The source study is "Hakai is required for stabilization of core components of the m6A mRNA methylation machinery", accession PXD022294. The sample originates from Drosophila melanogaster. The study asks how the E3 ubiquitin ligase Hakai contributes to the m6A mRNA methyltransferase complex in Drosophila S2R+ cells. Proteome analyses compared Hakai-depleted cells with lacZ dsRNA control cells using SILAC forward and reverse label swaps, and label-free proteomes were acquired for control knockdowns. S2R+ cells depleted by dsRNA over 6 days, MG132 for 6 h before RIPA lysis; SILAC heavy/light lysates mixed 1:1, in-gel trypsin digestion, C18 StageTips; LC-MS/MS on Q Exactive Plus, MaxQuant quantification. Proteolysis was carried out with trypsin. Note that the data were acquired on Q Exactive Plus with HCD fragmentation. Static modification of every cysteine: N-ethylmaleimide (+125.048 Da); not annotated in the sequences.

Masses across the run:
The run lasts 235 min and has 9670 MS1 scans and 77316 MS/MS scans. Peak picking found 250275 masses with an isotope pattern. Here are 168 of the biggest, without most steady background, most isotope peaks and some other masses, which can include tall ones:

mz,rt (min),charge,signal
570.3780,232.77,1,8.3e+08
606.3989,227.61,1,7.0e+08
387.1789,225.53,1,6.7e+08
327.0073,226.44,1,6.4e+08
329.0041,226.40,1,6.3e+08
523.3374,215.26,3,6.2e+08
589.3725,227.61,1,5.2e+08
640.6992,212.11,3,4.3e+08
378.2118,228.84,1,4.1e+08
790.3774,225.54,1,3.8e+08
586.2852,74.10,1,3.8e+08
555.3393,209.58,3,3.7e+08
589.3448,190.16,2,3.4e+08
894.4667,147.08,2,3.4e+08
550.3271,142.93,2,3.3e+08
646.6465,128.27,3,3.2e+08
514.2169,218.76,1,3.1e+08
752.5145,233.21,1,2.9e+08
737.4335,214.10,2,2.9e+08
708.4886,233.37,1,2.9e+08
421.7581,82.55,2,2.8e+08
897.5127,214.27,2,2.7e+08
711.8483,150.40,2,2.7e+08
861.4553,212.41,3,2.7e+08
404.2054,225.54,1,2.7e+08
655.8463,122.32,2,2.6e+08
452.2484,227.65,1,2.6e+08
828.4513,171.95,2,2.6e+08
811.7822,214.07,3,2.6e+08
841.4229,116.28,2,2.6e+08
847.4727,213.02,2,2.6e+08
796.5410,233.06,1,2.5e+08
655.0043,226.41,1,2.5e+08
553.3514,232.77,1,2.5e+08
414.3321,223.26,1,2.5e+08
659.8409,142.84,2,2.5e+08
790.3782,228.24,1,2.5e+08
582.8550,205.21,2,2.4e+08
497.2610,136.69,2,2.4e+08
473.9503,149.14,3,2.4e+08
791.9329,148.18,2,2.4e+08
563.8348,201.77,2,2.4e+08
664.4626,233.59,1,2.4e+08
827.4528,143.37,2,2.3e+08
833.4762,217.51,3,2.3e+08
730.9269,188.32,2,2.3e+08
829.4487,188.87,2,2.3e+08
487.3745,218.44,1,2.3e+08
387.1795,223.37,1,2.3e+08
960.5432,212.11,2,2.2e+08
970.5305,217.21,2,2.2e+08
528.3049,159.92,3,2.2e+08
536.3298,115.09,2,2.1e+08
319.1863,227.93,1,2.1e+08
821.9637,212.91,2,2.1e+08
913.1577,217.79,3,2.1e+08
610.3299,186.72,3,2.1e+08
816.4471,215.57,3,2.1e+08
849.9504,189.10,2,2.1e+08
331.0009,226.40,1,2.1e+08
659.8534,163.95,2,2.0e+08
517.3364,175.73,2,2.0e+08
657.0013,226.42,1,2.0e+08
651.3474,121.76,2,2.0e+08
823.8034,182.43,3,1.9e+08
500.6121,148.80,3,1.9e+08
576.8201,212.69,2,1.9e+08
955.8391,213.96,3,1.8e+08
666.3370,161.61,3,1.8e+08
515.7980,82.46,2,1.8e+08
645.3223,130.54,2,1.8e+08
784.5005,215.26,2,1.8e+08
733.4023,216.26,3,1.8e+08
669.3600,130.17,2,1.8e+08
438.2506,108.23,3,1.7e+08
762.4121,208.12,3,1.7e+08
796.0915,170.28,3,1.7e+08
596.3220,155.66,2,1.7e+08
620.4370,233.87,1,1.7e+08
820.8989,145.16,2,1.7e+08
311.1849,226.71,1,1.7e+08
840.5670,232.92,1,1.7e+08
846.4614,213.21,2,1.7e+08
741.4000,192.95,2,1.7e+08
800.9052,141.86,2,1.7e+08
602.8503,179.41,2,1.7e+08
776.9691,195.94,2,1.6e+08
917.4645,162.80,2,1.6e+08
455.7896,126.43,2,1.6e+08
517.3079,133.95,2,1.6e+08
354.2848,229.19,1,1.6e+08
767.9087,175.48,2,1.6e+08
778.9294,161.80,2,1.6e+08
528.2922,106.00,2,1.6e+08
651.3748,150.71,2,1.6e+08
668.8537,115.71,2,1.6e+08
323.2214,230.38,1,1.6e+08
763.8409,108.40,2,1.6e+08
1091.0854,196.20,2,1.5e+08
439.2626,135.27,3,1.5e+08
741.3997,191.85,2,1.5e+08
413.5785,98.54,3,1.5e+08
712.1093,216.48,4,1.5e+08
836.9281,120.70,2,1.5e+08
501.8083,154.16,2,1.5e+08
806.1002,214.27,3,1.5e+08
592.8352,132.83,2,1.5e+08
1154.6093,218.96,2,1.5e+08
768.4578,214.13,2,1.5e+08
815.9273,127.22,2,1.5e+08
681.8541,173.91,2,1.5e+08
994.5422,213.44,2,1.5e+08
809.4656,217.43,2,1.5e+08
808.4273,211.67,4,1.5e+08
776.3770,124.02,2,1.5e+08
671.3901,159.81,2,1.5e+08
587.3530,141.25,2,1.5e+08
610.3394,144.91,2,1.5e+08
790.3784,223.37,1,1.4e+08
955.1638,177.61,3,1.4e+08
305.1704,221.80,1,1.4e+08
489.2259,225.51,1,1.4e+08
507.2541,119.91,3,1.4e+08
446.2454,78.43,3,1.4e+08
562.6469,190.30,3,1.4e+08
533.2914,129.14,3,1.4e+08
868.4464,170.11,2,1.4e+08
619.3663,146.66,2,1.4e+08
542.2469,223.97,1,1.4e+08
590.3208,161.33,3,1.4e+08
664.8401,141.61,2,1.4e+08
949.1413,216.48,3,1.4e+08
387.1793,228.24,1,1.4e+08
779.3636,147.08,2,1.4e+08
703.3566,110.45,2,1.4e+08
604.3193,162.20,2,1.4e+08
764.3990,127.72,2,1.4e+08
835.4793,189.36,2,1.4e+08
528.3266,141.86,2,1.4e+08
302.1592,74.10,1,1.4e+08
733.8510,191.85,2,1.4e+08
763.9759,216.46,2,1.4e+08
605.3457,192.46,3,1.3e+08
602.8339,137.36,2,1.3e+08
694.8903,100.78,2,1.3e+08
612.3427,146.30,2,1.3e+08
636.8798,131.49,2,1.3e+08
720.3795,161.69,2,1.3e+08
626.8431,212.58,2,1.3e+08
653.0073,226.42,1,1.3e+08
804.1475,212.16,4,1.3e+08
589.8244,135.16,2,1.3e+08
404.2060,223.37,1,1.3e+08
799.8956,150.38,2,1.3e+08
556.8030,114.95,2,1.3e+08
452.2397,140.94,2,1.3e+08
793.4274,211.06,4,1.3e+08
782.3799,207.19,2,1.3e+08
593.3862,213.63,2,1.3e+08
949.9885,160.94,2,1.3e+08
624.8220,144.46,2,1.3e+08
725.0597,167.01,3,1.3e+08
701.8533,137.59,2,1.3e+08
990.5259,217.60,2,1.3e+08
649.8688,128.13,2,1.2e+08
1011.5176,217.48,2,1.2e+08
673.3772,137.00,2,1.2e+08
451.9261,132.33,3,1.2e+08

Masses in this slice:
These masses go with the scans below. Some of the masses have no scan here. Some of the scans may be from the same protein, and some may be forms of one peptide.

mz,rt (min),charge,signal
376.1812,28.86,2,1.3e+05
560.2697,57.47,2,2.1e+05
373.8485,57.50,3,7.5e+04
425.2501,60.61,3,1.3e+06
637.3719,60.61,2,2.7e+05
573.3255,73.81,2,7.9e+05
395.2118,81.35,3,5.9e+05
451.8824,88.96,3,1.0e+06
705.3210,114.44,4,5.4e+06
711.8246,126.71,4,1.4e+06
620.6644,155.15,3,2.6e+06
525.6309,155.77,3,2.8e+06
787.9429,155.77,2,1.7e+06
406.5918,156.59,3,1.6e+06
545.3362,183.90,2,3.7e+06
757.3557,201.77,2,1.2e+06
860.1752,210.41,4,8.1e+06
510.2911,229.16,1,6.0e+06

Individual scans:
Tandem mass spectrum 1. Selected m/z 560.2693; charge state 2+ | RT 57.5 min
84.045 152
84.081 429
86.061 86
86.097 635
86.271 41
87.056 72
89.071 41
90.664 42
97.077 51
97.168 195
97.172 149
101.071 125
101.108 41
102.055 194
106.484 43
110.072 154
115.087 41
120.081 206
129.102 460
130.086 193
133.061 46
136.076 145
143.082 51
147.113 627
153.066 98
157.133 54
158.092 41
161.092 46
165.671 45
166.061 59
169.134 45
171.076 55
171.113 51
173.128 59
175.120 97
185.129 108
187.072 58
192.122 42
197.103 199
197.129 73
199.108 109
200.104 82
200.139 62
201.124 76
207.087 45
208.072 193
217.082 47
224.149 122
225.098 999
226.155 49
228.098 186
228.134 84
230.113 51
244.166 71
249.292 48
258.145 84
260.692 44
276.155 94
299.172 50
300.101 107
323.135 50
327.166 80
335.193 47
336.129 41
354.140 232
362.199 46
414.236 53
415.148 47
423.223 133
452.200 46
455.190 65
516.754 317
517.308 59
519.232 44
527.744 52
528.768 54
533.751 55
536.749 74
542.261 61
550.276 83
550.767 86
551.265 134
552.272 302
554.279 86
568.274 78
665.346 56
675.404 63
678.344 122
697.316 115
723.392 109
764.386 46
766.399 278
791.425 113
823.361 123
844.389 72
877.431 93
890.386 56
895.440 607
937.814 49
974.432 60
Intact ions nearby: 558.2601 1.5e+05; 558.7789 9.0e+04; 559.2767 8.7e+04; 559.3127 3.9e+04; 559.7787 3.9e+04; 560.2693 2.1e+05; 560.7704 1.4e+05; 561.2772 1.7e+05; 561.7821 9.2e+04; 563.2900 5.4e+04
Call: SHETIEFEK (prob. 0.99)
What each peak is: 147.113 = y1 | 276.155 = y2 | 423.223 = y3 | 552.272 = y4 | 665.346 = y5 | 766.399 = y6 | 895.440 = y7 | 516.754 = y8++ | 225.098 = b2 | 354.140 = b3 | 455.190 = b4 | 228.098 = b4++ | 568.274 = b5 | 697.316 = b6 | 844.389 = b7 | 129.102 = y1-H2O | 130.086 = y1-NH3 | 258.145 = y2-H2O | 877.431 = y7-H2O | 207.087 = b2-H2O | 336.129 = b3-H2O | 197.103 = a2 | 551.265 = p-H2O++ | 84.045 = imm. E-H2O | 84.081 = imm. K-NH3 | 86.097 = imm. L/I | 101.108 = imm. K | 102.055 = imm. E | 110.072 = imm. H | 120.081 = imm. F

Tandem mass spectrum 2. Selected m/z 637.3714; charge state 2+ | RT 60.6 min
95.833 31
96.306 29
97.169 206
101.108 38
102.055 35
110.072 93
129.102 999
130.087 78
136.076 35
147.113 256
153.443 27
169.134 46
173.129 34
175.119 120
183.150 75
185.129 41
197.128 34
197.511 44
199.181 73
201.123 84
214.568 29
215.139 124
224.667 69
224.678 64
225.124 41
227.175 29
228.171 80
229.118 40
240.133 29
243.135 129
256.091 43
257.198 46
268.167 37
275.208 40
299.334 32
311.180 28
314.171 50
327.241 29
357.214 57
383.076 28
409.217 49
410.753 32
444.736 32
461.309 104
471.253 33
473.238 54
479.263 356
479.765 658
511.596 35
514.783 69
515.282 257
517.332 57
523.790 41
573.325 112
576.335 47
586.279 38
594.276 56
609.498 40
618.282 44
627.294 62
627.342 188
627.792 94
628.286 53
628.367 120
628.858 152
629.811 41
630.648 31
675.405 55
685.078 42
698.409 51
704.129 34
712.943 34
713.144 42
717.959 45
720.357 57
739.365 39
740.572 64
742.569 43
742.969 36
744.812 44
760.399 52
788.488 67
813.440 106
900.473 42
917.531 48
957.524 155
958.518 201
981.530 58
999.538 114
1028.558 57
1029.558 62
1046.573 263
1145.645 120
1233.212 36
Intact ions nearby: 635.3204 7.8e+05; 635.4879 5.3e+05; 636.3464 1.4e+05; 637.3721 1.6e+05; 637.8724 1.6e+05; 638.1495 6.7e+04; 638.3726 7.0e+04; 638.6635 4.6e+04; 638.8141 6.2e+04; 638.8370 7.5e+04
Call: KVEELVDSVKK (prob. 0.99)
What each peak is: 147.113 = y1 | 275.208 = y2 | 461.309 = y4 | 576.335 = y5 | 675.405 = y6 | 788.488 = y7 | 917.531 = y8 | 1046.573 = y9 | 523.790 = y9++ | 1145.645 = y10 | 573.325 = y10++ | 228.171 = b2 | 357.214 = b3 | 698.409 = b6 | 813.440 = b7 | 900.473 = b8 | 999.538 = b9 | 129.102 = y1-H2O | 130.087 = y1-NH3 | 257.198 = y2-H2O | 1028.558 = y9-H2O | 514.783 = y9-H2O++ | 515.282 = y9-NH3++ | 981.530 = b9-H2O | 101.108 = a1 | 628.367 = p-H2O++ | 628.858 = p-NH3++ | 102.055 = imm. E | 1029.558 = y9-H2O isotope

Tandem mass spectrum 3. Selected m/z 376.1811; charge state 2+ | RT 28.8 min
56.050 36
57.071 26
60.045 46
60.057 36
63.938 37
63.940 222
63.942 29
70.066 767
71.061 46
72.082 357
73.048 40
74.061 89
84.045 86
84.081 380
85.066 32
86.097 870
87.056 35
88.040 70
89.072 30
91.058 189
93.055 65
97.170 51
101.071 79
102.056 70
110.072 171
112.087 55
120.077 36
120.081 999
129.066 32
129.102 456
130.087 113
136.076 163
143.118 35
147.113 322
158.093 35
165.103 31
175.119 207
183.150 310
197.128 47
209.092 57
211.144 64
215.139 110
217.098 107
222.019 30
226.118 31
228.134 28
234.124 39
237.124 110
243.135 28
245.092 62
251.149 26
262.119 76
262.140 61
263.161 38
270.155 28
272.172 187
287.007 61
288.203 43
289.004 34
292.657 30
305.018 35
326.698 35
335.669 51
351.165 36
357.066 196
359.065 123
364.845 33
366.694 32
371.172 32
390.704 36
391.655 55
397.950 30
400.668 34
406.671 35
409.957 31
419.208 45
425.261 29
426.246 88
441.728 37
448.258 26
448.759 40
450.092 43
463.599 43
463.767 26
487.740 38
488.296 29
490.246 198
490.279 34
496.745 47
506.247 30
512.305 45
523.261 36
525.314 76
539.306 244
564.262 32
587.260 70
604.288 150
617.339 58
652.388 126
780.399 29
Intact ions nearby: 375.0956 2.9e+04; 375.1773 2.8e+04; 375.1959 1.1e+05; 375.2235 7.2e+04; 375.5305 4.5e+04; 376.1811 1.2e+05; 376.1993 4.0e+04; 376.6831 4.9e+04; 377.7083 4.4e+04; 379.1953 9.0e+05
Call: FGGAM[+15.9949]PR (prob. 0.99)
What each peak is: 175.119 = y1 | 272.172 = y2 | 419.208 = y3 | 490.246 = y4 | 604.288 = y6 | 262.119 = b3 | 158.093 = y1-NH3 | 426.246 = y4-CH4SO | 587.260 = y6-NH3 | 234.124 = a3 | 70.066 = imm. P | 112.087 = imm. R-NH3 | 120.081 = imm. F

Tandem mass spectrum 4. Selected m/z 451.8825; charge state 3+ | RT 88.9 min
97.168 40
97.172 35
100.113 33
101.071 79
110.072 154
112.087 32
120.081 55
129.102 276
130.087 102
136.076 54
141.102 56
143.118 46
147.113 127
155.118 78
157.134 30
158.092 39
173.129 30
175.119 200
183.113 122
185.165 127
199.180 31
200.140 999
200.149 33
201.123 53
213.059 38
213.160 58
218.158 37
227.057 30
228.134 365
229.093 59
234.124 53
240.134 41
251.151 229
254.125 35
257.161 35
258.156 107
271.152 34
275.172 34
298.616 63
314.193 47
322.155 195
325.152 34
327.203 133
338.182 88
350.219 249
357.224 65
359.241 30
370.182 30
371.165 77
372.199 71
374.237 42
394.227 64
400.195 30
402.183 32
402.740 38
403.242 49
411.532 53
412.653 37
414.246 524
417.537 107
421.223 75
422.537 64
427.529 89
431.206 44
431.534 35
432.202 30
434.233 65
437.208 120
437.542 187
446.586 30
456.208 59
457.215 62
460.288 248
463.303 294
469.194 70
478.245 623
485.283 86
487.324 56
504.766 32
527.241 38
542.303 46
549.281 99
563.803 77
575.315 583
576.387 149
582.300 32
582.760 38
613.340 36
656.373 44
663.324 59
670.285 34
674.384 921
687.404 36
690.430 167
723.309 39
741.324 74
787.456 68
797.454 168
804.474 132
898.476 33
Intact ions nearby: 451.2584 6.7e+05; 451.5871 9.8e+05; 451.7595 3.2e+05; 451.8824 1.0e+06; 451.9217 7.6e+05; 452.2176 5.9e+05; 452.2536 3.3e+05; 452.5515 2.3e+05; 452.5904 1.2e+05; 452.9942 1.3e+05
Call: none found

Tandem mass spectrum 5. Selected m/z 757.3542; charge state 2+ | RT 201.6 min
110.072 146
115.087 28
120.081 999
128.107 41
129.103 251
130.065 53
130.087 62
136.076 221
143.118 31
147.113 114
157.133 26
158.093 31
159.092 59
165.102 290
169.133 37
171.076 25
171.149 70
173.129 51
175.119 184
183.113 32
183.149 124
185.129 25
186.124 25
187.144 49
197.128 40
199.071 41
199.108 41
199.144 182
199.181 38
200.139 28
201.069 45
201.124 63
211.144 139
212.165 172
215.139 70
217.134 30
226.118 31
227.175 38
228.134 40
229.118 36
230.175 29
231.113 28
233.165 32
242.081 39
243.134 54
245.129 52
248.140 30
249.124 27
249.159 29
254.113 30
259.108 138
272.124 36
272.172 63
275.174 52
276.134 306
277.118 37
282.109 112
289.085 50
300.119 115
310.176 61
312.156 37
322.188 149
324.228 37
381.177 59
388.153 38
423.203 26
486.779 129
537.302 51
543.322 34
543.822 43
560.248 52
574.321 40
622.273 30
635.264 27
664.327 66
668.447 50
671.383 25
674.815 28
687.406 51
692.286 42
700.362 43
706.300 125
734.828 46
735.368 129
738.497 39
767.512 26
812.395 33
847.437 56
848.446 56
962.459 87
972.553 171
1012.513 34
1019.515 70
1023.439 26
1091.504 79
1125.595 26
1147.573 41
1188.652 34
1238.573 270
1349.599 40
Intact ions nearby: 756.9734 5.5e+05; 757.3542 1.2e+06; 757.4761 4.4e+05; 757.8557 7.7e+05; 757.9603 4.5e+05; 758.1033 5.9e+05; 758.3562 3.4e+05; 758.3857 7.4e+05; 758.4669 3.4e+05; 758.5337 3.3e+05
Call: FQFEDFYNLYK (prob. 0.99)
What each peak is: 147.113 = y1 | 310.176 = y2 | 537.302 = y4 | 700.362 = y5 | 847.437 = y6 | 962.459 = y7 | 1091.504 = y8 | 1238.573 = y9 | 276.134 = b2 | 423.203 = b3 | 129.103 = y1-H2O | 130.087 = y1-NH3 | 674.815 = y10-H2O++ | 259.108 = b2-NH3 | 248.140 = a2 | 120.081 = imm. F | 136.076 = imm. Y | 848.446 = y6 isotope

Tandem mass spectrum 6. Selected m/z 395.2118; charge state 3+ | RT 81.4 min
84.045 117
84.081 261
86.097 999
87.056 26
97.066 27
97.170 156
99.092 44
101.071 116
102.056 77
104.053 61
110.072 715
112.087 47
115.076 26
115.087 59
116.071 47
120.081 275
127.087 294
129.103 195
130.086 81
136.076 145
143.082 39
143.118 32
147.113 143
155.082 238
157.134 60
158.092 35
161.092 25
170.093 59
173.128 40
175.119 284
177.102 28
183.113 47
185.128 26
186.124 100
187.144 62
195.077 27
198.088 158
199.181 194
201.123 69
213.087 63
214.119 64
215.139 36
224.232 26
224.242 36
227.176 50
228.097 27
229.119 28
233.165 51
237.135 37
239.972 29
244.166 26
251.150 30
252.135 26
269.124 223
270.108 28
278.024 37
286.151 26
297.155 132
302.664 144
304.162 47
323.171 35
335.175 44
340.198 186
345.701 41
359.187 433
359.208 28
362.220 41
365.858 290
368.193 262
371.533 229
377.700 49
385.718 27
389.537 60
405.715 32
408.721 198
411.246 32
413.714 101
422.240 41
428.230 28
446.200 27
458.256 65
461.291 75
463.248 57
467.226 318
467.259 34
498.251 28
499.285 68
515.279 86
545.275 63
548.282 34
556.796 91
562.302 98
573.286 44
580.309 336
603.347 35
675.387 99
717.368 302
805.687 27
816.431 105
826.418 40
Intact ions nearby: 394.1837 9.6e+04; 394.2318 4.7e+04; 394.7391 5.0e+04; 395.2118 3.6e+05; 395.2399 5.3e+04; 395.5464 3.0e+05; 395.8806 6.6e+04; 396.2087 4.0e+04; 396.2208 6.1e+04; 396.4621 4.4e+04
Call: unknown

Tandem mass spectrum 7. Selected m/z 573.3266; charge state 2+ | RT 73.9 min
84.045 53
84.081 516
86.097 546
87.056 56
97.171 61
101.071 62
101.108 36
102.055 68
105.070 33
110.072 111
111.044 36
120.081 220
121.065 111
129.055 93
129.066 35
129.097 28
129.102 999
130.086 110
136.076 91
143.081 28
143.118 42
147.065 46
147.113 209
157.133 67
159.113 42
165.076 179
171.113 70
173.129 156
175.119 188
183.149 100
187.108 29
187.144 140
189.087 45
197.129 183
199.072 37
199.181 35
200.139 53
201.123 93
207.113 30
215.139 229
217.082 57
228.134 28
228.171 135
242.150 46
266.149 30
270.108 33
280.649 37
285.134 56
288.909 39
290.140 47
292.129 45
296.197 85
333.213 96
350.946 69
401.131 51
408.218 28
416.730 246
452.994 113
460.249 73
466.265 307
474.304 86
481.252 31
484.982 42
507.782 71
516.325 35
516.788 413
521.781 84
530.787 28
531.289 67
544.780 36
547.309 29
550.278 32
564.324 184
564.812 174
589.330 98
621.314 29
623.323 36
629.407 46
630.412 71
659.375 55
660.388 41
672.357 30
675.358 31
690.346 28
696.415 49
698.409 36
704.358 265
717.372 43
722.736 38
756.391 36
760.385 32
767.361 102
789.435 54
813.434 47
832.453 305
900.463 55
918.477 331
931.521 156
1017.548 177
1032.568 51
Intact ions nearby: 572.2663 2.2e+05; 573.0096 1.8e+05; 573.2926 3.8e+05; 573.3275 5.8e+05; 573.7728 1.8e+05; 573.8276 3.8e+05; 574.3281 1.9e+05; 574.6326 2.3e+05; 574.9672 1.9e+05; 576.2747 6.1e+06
Relative to scan 2, the neutral mass is about 128.09 Da lighter. Shared peaks include scan 2's b2, b6, b7, b8 and y1. Moved by the same mass: scan 2's y4 to 333.213 (y3 here), y6 to 547.309 (y5 here), y7 to 660.388 (y6 here), y8 to 789.435 (y7 here), y9 to 918.477 (y8 here).
Call: KVEELVDSVK (prob. 0.99)
What each peak is: 147.113 = y1 | 333.213 = y3 | 547.309 = y5 | 660.388 = y6 | 789.435 = y7 | 918.477 = y8 | 1017.548 = y9 | 228.171 = b2 | 698.409 = b6 | 813.434 = b7 | 900.463 = b8 | 129.102 = y1-H2O | 130.086 = y1-NH3 | 101.108 = a1 | 564.324 = p-H2O++ | 564.812 = p-NH3++ | 84.045 = imm. E-H2O | 84.081 = imm. K-NH3 | 86.097 = imm. L/I | 102.055 = imm. E
Probable co-eluting peptide: ITVKDDSVLR (2+, m/z 573.33): 175.119 = y1 | 215.139 = b2 | 474.304 = y4 | 589.330 = y5 | 672.357 = b6 | 704.358 = y6 | 832.453 = y7 | 931.521 = y8 | 1032.568 = y9

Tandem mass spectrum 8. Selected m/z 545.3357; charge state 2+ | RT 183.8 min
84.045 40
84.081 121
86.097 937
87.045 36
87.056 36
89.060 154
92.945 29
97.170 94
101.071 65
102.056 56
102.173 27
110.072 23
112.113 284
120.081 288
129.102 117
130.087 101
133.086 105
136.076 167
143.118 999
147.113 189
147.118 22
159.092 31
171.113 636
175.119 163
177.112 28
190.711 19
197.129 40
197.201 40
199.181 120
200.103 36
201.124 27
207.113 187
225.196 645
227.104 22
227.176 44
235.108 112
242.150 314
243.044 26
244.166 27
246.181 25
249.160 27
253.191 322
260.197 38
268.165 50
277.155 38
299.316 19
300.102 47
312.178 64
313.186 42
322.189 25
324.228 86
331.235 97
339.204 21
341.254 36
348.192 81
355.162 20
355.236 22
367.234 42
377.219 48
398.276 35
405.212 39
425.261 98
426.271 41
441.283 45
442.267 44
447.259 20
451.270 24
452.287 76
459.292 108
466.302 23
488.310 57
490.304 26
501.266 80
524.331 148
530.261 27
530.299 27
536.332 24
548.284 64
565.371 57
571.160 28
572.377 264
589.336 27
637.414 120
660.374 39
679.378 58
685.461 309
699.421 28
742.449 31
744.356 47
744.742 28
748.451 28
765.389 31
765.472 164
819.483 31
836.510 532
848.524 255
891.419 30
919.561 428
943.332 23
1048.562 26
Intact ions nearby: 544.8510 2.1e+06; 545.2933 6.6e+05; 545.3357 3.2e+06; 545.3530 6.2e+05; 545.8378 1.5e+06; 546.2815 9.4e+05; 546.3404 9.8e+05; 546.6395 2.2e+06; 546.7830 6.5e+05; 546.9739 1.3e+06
Call: GIAYLIQALK (prob. 0.99)
What each peak is: 147.113 = y1 | 260.197 = y2 | 331.235 = y3 | 459.292 = y4 | 572.377 = y5 | 685.461 = y6 | 848.524 = y7 | 919.561 = y8 | 171.113 = b2 | 242.150 = b3 | 405.212 = b4 | 129.102 = y1-H2O | 130.087 = y1-NH3 | 441.283 = y4-H2O | 442.267 = y4-NH3 | 143.118 = a2 | 377.219 = a4 | 536.332 = p-H2O++ | 199.181 = int. LI-CO | 200.103 = int. QA | 207.113 = int. AY-CO | 227.176 = int. LI | 235.108 = int. AY | 249.160 = int. YL-CO | 277.155 = int. YL | 313.186 = int. IQA | 348.192 = int. IAY | 355.236 = int. LIQ | 426.271 = int. LIQA | 84.045 = imm. Q-NH3 | 84.081 = imm. K-NH3 | 86.097 = imm. L/I | 101.071 = imm. Q | 136.076 = imm. Y

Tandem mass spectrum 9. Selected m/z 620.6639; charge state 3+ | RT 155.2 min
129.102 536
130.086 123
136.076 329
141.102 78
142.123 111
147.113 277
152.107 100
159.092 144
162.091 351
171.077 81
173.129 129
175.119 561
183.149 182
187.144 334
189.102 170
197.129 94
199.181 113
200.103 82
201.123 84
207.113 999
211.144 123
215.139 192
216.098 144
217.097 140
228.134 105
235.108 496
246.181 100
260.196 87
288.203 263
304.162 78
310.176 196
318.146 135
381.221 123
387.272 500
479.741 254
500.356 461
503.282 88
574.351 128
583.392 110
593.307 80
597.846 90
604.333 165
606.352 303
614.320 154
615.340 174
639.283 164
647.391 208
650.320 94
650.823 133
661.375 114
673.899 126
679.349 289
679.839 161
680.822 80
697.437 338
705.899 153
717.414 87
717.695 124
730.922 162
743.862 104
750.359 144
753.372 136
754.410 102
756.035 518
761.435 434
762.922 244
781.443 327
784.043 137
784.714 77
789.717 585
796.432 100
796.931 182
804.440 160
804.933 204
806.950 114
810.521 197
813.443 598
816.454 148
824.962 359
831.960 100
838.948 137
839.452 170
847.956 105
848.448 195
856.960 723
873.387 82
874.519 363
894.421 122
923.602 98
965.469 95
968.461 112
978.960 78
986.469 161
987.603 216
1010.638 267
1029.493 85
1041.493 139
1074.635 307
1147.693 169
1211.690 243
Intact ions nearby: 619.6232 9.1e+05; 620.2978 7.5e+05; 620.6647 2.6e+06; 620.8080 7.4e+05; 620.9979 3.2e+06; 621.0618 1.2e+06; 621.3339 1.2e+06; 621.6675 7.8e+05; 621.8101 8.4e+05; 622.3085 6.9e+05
Call: no confident match

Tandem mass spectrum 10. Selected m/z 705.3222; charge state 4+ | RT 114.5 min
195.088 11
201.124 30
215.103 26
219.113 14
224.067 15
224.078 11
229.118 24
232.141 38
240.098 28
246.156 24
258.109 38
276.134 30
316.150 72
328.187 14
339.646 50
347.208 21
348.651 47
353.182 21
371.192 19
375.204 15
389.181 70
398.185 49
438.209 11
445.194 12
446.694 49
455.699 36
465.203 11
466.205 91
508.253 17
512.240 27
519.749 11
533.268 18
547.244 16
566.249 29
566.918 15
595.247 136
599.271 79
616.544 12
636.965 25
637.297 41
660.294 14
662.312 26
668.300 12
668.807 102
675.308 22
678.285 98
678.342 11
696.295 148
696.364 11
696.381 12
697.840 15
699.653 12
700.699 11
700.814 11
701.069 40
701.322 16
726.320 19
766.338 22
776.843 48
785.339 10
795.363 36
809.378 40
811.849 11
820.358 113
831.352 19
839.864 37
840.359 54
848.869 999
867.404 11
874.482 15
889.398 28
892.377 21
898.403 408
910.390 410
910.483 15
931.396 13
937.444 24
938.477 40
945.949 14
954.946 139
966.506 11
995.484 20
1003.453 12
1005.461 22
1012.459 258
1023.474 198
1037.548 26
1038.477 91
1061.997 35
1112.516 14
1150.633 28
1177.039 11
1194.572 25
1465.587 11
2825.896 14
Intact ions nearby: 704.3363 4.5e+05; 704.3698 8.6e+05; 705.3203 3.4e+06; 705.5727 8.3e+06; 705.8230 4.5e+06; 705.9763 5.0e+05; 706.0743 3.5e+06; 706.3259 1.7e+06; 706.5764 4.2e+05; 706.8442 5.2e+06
Call: HGDGVETVDLVGSTDNRHYEEFEGR (prob. 0.99)
What each peak is: 232.141 = y2 | 508.253 = y4 | 637.297 = y5 | 766.338 = y6 | 465.203 = y7++ | 668.807 = y10++ | 726.320 = y11++ | 776.843 = y12++ | 820.358 = y13++ | 547.244 = y13+++ | 848.869 = y14++ | 566.249 = y14+++ | 898.403 = y15++ | 599.271 = y15+++ | 954.946 = y16++ | 636.965 = y16+++ | 1012.459 = y17++ | 675.308 = y17+++ | 1061.997 = y18++ | 1112.516 = y19++ | 1177.039 = y20++ | 195.088 = b2 | 466.205 = b5 | 595.247 = b6 | 696.295 = b7 | 348.651 = b7++ | 795.363 = b8 | 398.185 = b8++ | 910.390 = b9 | 455.699 = b9++ | 1023.474 = b10 | 512.240 = b10++ | 660.294 = y10-NH3++ | 811.849 = y13-NH3++ | 839.864 = y14-H2O++ | 840.359 = y14-NH3++ | 889.398 = y15-H2O++ | 945.949 = y16-H2O++ | 1003.453 = y17-H2O++ | 678.285 = b7-H2O | 339.646 = b7-H2O++ | 389.181 = b8-H2O++ | 892.377 = b9-H2O | 446.694 = b9-H2O++ | 1005.461 = b10-H2O | 438.209 = a5 | 668.300 = a7 | 995.484 = a10 | 700.814 = p-H2O++++ | 701.069 = p-NH3++++ | 201.124 = int. TV | 215.103 = int. VD | 229.118 = int. VE | 316.150 = int. TVD | 328.187 = int. VDL | 445.194 = int. ETVD | 701.322 = p-NH3++++ isotope

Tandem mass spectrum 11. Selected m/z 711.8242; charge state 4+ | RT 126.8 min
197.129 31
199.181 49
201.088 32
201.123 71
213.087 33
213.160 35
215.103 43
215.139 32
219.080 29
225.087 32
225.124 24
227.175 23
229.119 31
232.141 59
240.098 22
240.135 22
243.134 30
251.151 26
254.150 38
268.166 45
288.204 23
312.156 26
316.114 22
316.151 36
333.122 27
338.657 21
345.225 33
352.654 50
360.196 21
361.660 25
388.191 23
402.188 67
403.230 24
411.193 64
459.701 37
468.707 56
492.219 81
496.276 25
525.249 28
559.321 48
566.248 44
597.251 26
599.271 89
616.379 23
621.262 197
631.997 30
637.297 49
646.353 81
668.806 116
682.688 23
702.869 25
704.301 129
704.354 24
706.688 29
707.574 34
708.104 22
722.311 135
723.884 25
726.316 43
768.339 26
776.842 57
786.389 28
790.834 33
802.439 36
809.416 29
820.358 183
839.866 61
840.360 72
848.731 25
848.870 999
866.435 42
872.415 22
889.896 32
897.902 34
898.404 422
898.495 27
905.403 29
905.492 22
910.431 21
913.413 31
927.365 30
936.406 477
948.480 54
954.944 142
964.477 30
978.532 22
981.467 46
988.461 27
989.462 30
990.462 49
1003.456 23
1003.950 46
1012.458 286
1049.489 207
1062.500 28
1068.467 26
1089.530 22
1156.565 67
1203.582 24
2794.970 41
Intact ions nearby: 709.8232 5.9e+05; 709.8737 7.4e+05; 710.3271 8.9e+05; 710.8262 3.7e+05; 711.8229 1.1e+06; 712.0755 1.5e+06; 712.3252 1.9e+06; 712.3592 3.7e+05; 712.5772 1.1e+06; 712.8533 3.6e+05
Relative to scan 10, this peptide measures about 26.01 Da heavier. Shared peaks include scan 10's y12++, y13++, y14++, y14+++, y15++, y15+++, y16++ and y17++. Moved by the same mass, divided by the ion's charge: scan 10's b5 to 492.219, b6 to 621.262, b7 to 722.311, b7++ to 361.660, b8++ to 411.193.
Call: [+26.0157]-HGDGVETVDLVGSTDNRHYEEFEGR (prob. 0.50)
What each peak is: 232.141 = y2 | 637.297 = y5 | 668.806 = y10++ | 726.316 = y11++ | 776.842 = y12++ | 820.358 = y13++ | 848.870 = y14++ | 566.248 = y14+++ | 898.404 = y15++ | 599.271 = y15+++ | 954.944 = y16++ | 1012.458 = y17++ | 492.219 = b5 | 621.262 = b6 | 722.311 = b7 | 361.660 = b7++ | 411.193 = b8++ | 936.406 = b9 | 468.707 = b9++ | 1049.489 = b10 | 525.249 = b10++ | 839.866 = y14-H2O++ | 840.360 = y14-NH3++ | 889.896 = y15-NH3++ | 1003.456 = y17-H2O++ | 1003.950 = y17-NH3++ | 704.301 = b7-H2O | 352.654 = b7-H2O++ | 402.188 = b8-H2O++ | 459.701 = b9-H2O++ | 707.574 = p-NH3++++ | 201.123 = int. TV | 213.160 = int. LV | 215.103 = int. VD | 229.119 = int. VE | 316.151 = int. TVD

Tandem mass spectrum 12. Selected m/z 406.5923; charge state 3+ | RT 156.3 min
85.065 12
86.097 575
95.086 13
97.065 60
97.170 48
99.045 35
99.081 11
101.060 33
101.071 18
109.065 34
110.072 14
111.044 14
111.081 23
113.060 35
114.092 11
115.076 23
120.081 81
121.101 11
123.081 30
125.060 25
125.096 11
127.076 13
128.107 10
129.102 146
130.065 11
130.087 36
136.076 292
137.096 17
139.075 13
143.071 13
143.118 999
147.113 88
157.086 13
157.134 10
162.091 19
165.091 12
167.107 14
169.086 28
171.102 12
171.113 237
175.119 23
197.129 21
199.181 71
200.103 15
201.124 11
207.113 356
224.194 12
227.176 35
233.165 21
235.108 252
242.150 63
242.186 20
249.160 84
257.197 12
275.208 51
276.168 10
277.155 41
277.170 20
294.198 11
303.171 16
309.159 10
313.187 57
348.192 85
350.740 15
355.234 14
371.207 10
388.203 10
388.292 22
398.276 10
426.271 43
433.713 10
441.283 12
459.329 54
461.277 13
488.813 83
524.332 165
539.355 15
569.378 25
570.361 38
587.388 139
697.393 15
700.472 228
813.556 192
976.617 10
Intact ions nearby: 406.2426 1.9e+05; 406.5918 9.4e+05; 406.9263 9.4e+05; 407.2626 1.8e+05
Relative to scan 8, this peptide measures about 128.10 Da heavier. The peaks in common include scan 8's b2, b3 and y1. Shifted by that mass: scan 8's y2 to 388.292 (y3 here), y3 to 459.329 (y4 here), y4 to 587.388 (y5 here), y5 to 700.472 (y6 here), y6 to 813.556 (y7 here).
Call: GIAYLIQALKK (prob. 0.99)
What each peak is: 147.113 = y1 | 275.208 = y2 | 388.292 = y3 | 459.329 = y4 | 587.388 = y5 | 294.198 = y5++ | 700.472 = y6 | 350.740 = y6++ | 813.556 = y7 | 976.617 = y8 | 488.813 = y8++ | 524.332 = y9++ | 171.113 = b2 | 242.150 = b3 | 129.102 = y1-H2O | 130.087 = y1-NH3 | 257.197 = y2-H2O | 570.361 = y5-NH3 | 143.118 = a2 | 199.181 = int. LI-CO | 200.103 = int. QA | 207.113 = int. AY-CO | 227.176 = int. LI | 235.108 = int. AY | 242.186 = int. LK | 249.160 = int. YL-CO | 277.155 = int. YL | 313.187 = int. IQA | 348.192 = int. IAY | 355.234 = int. LIQ | 426.271 = int. LIQA | 441.283 = int. QALK | 461.277 = int. IAYL | 86.097 = imm. L/I | 101.071 = imm. Q | 136.076 = imm. Y

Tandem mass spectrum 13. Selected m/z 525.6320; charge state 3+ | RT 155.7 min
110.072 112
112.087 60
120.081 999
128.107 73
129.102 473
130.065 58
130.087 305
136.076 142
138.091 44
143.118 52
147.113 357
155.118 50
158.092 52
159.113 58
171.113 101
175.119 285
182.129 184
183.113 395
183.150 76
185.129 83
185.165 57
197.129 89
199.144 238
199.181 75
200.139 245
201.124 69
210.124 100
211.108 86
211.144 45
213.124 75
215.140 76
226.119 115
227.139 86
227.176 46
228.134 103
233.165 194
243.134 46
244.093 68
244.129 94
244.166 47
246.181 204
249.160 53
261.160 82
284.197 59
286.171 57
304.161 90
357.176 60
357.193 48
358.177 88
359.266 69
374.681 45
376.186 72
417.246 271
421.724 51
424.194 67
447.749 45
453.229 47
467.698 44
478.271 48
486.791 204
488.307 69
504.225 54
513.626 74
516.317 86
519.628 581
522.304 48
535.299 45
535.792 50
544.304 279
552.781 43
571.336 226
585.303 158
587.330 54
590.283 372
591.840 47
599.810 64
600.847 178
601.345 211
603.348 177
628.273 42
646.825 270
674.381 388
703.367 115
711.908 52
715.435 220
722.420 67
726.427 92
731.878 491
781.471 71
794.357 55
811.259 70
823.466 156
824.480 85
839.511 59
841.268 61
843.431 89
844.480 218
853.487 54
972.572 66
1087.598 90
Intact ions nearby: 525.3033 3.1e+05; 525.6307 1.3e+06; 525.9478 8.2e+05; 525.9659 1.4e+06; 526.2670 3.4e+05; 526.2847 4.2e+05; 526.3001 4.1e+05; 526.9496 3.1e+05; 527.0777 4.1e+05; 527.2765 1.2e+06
Call: QVFLDKELNEIVK (prob. 0.99)
What each peak is: 147.113 = y1 | 246.181 = y2 | 359.266 = y3 | 488.307 = y4 | 715.435 = y6 | 844.480 = y7 | 972.572 = y8 | 486.791 = y8++ | 544.304 = y9++ | 600.847 = y10++ | 674.381 = y11++ | 228.134 = b2 | 129.102 = y1-H2O | 130.087 = y1-NH3 | 535.299 = y9-H2O++ | 535.792 = y9-NH3++ | 591.840 = y10-H2O++ | 210.124 = b2-H2O | 211.108 = b2-NH3 | 357.193 = b3-H2O | 358.177 = b3-NH3 | 585.303 = b5-H2O | 843.431 = b7-NH3 | 421.724 = b7-H2O++ | 478.271 = b8-H2O++ | 599.810 = b10-H2O++ | 200.139 = a2 | 519.628 = p-H2O+++ | 215.140 = int. EL-CO | 233.165 = int. FL-CO | 243.134 = int. EL | 244.093 = int. NE | 244.129 = int. DK | 261.160 = int. FL | 357.176 = int. ELN | 376.186 = int. FLD | 120.081 = imm. F | 601.345 = y10++ isotope

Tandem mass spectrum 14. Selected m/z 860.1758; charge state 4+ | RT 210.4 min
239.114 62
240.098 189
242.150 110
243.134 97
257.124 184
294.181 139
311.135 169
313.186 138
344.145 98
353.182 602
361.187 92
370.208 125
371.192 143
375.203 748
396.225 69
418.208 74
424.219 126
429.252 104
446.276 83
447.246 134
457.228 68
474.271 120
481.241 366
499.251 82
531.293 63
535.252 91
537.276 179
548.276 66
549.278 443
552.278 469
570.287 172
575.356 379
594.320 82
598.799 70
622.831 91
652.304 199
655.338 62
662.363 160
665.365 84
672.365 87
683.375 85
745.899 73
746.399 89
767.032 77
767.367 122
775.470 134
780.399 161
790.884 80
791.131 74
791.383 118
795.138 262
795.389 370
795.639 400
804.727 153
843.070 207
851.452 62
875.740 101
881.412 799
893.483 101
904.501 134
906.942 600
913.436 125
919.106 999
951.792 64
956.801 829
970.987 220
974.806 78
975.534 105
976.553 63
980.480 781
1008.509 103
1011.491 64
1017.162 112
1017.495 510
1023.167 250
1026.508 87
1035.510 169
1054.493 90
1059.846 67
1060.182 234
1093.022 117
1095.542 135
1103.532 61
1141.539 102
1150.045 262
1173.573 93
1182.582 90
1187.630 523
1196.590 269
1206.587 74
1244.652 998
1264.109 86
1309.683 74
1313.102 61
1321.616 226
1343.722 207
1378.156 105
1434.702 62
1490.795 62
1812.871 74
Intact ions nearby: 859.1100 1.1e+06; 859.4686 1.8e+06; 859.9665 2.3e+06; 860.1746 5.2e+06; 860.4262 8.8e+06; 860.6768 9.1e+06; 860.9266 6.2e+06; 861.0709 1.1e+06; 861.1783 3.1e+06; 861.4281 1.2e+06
Call: ELQQALIDDINDEKPYNEITSDIKDFSQR (prob. 0.99)
What each peak is: 537.276 = y4 | 652.304 = y5 | 780.399 = y6 | 893.483 = y7 | 447.246 = y7++ | 1008.509 = y8 | 1095.542 = y9 | 548.276 = y9++ | 1196.590 = y10 | 598.799 = y10++ | 1309.683 = y11 | 655.338 = y11++ | 1812.871 = y15 | 906.942 = y15++ | 970.987 = y16++ | 1035.510 = y17++ | 1093.022 = y18++ | 1150.045 = y19++ | 767.032 = y19+++ | 1206.587 = y20++ | 804.727 = y20+++ | 1264.109 = y21++ | 843.070 = y21+++ | 1321.616 = y22++ | 881.412 = y22+++ | 1378.156 = y23++ | 919.106 = y23+++ | 1434.702 = y24++ | 956.801 = y24+++ | 980.480 = y25+++ | 1023.167 = y26+++ | 243.134 = b2 | 371.192 = b3 | 499.251 = b4 | 570.287 = b5 | 683.375 = b6 | 1026.508 = b9 | 1141.539 = y19-NH3++ | 1313.102 = y22-NH3++ | 353.182 = b3-H2O | 481.241 = b4-H2O | 552.278 = b5-H2O | 665.365 = b6-H2O | 242.150 = int. LQ | 257.124 = int. QQ | 313.186 = int. QAL | 344.145 = int. IDD | 370.208 = int. LQQ | 457.228 = int. LIDD | 767.367 = y19+++ isotope
Probable co-eluting peptide: INFVGPDAESLPAIFK (2+, m/z 859.46): 294.181 = y2 | 375.203 = b3 | 474.271 = b4 | 531.293 = b5 | 575.356 = y5 | 775.470 = y7 | 1187.630 = y11 | 1244.652 = y12 | 1343.722 = y13 | 1490.795 = y14

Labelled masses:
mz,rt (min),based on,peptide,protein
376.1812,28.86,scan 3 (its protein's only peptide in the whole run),FGGAM[+15.9949]PR,IP14890p (Q1RKX9) (rests on one peptide)
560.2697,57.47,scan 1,SHETIEFEK,tho2
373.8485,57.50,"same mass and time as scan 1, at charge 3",SHETIEFEK,tho2
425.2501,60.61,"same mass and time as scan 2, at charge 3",KVEELVDSVKK,tho2
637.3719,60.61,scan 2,KVEELVDSVKK,tho2
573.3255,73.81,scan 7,KVEELVDSVK,tho2
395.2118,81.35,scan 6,unknown,-
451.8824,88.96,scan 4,unknown,-
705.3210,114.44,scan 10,HGDGVETVDLVGSTDNRHYEEFEGR,tho2
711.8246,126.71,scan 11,[+26.0157]-HGDGVETVDLVGSTDNRHYEEFEGR (uncertain),"tho2, if the peptide is right"
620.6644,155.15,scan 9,unknown,-
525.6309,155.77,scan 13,QVFLDKELNEIVK,kra
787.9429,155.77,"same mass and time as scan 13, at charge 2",QVFLDKELNEIVK,kra
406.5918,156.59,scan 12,GIAYLIQALKK,kra
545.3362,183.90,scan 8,GIAYLIQALK,kra
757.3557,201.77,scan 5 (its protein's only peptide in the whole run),FQFEDFYNLYK,Plc21C (rests on one peptide)
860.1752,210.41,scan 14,ELQQALIDDINDEKPYNEITSDIKDFSQR,kra
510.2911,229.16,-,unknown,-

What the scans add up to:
- Scans 1, 2, 7 and 10: 4 peptides of THO complex subunit 2 (tho2, E2QCS8). These scans cover residues 1459-1483, 1504-1512 and 1529-1539 of its 1642 residues. Scan 11 may belong here too.
- Scans 8, 12, 13 and 14: 4 peptides of Protein krasavietz (kra, Q9VNE2). These scans cover residues 199-209, 232-244 and 257-285 of its 422 residues.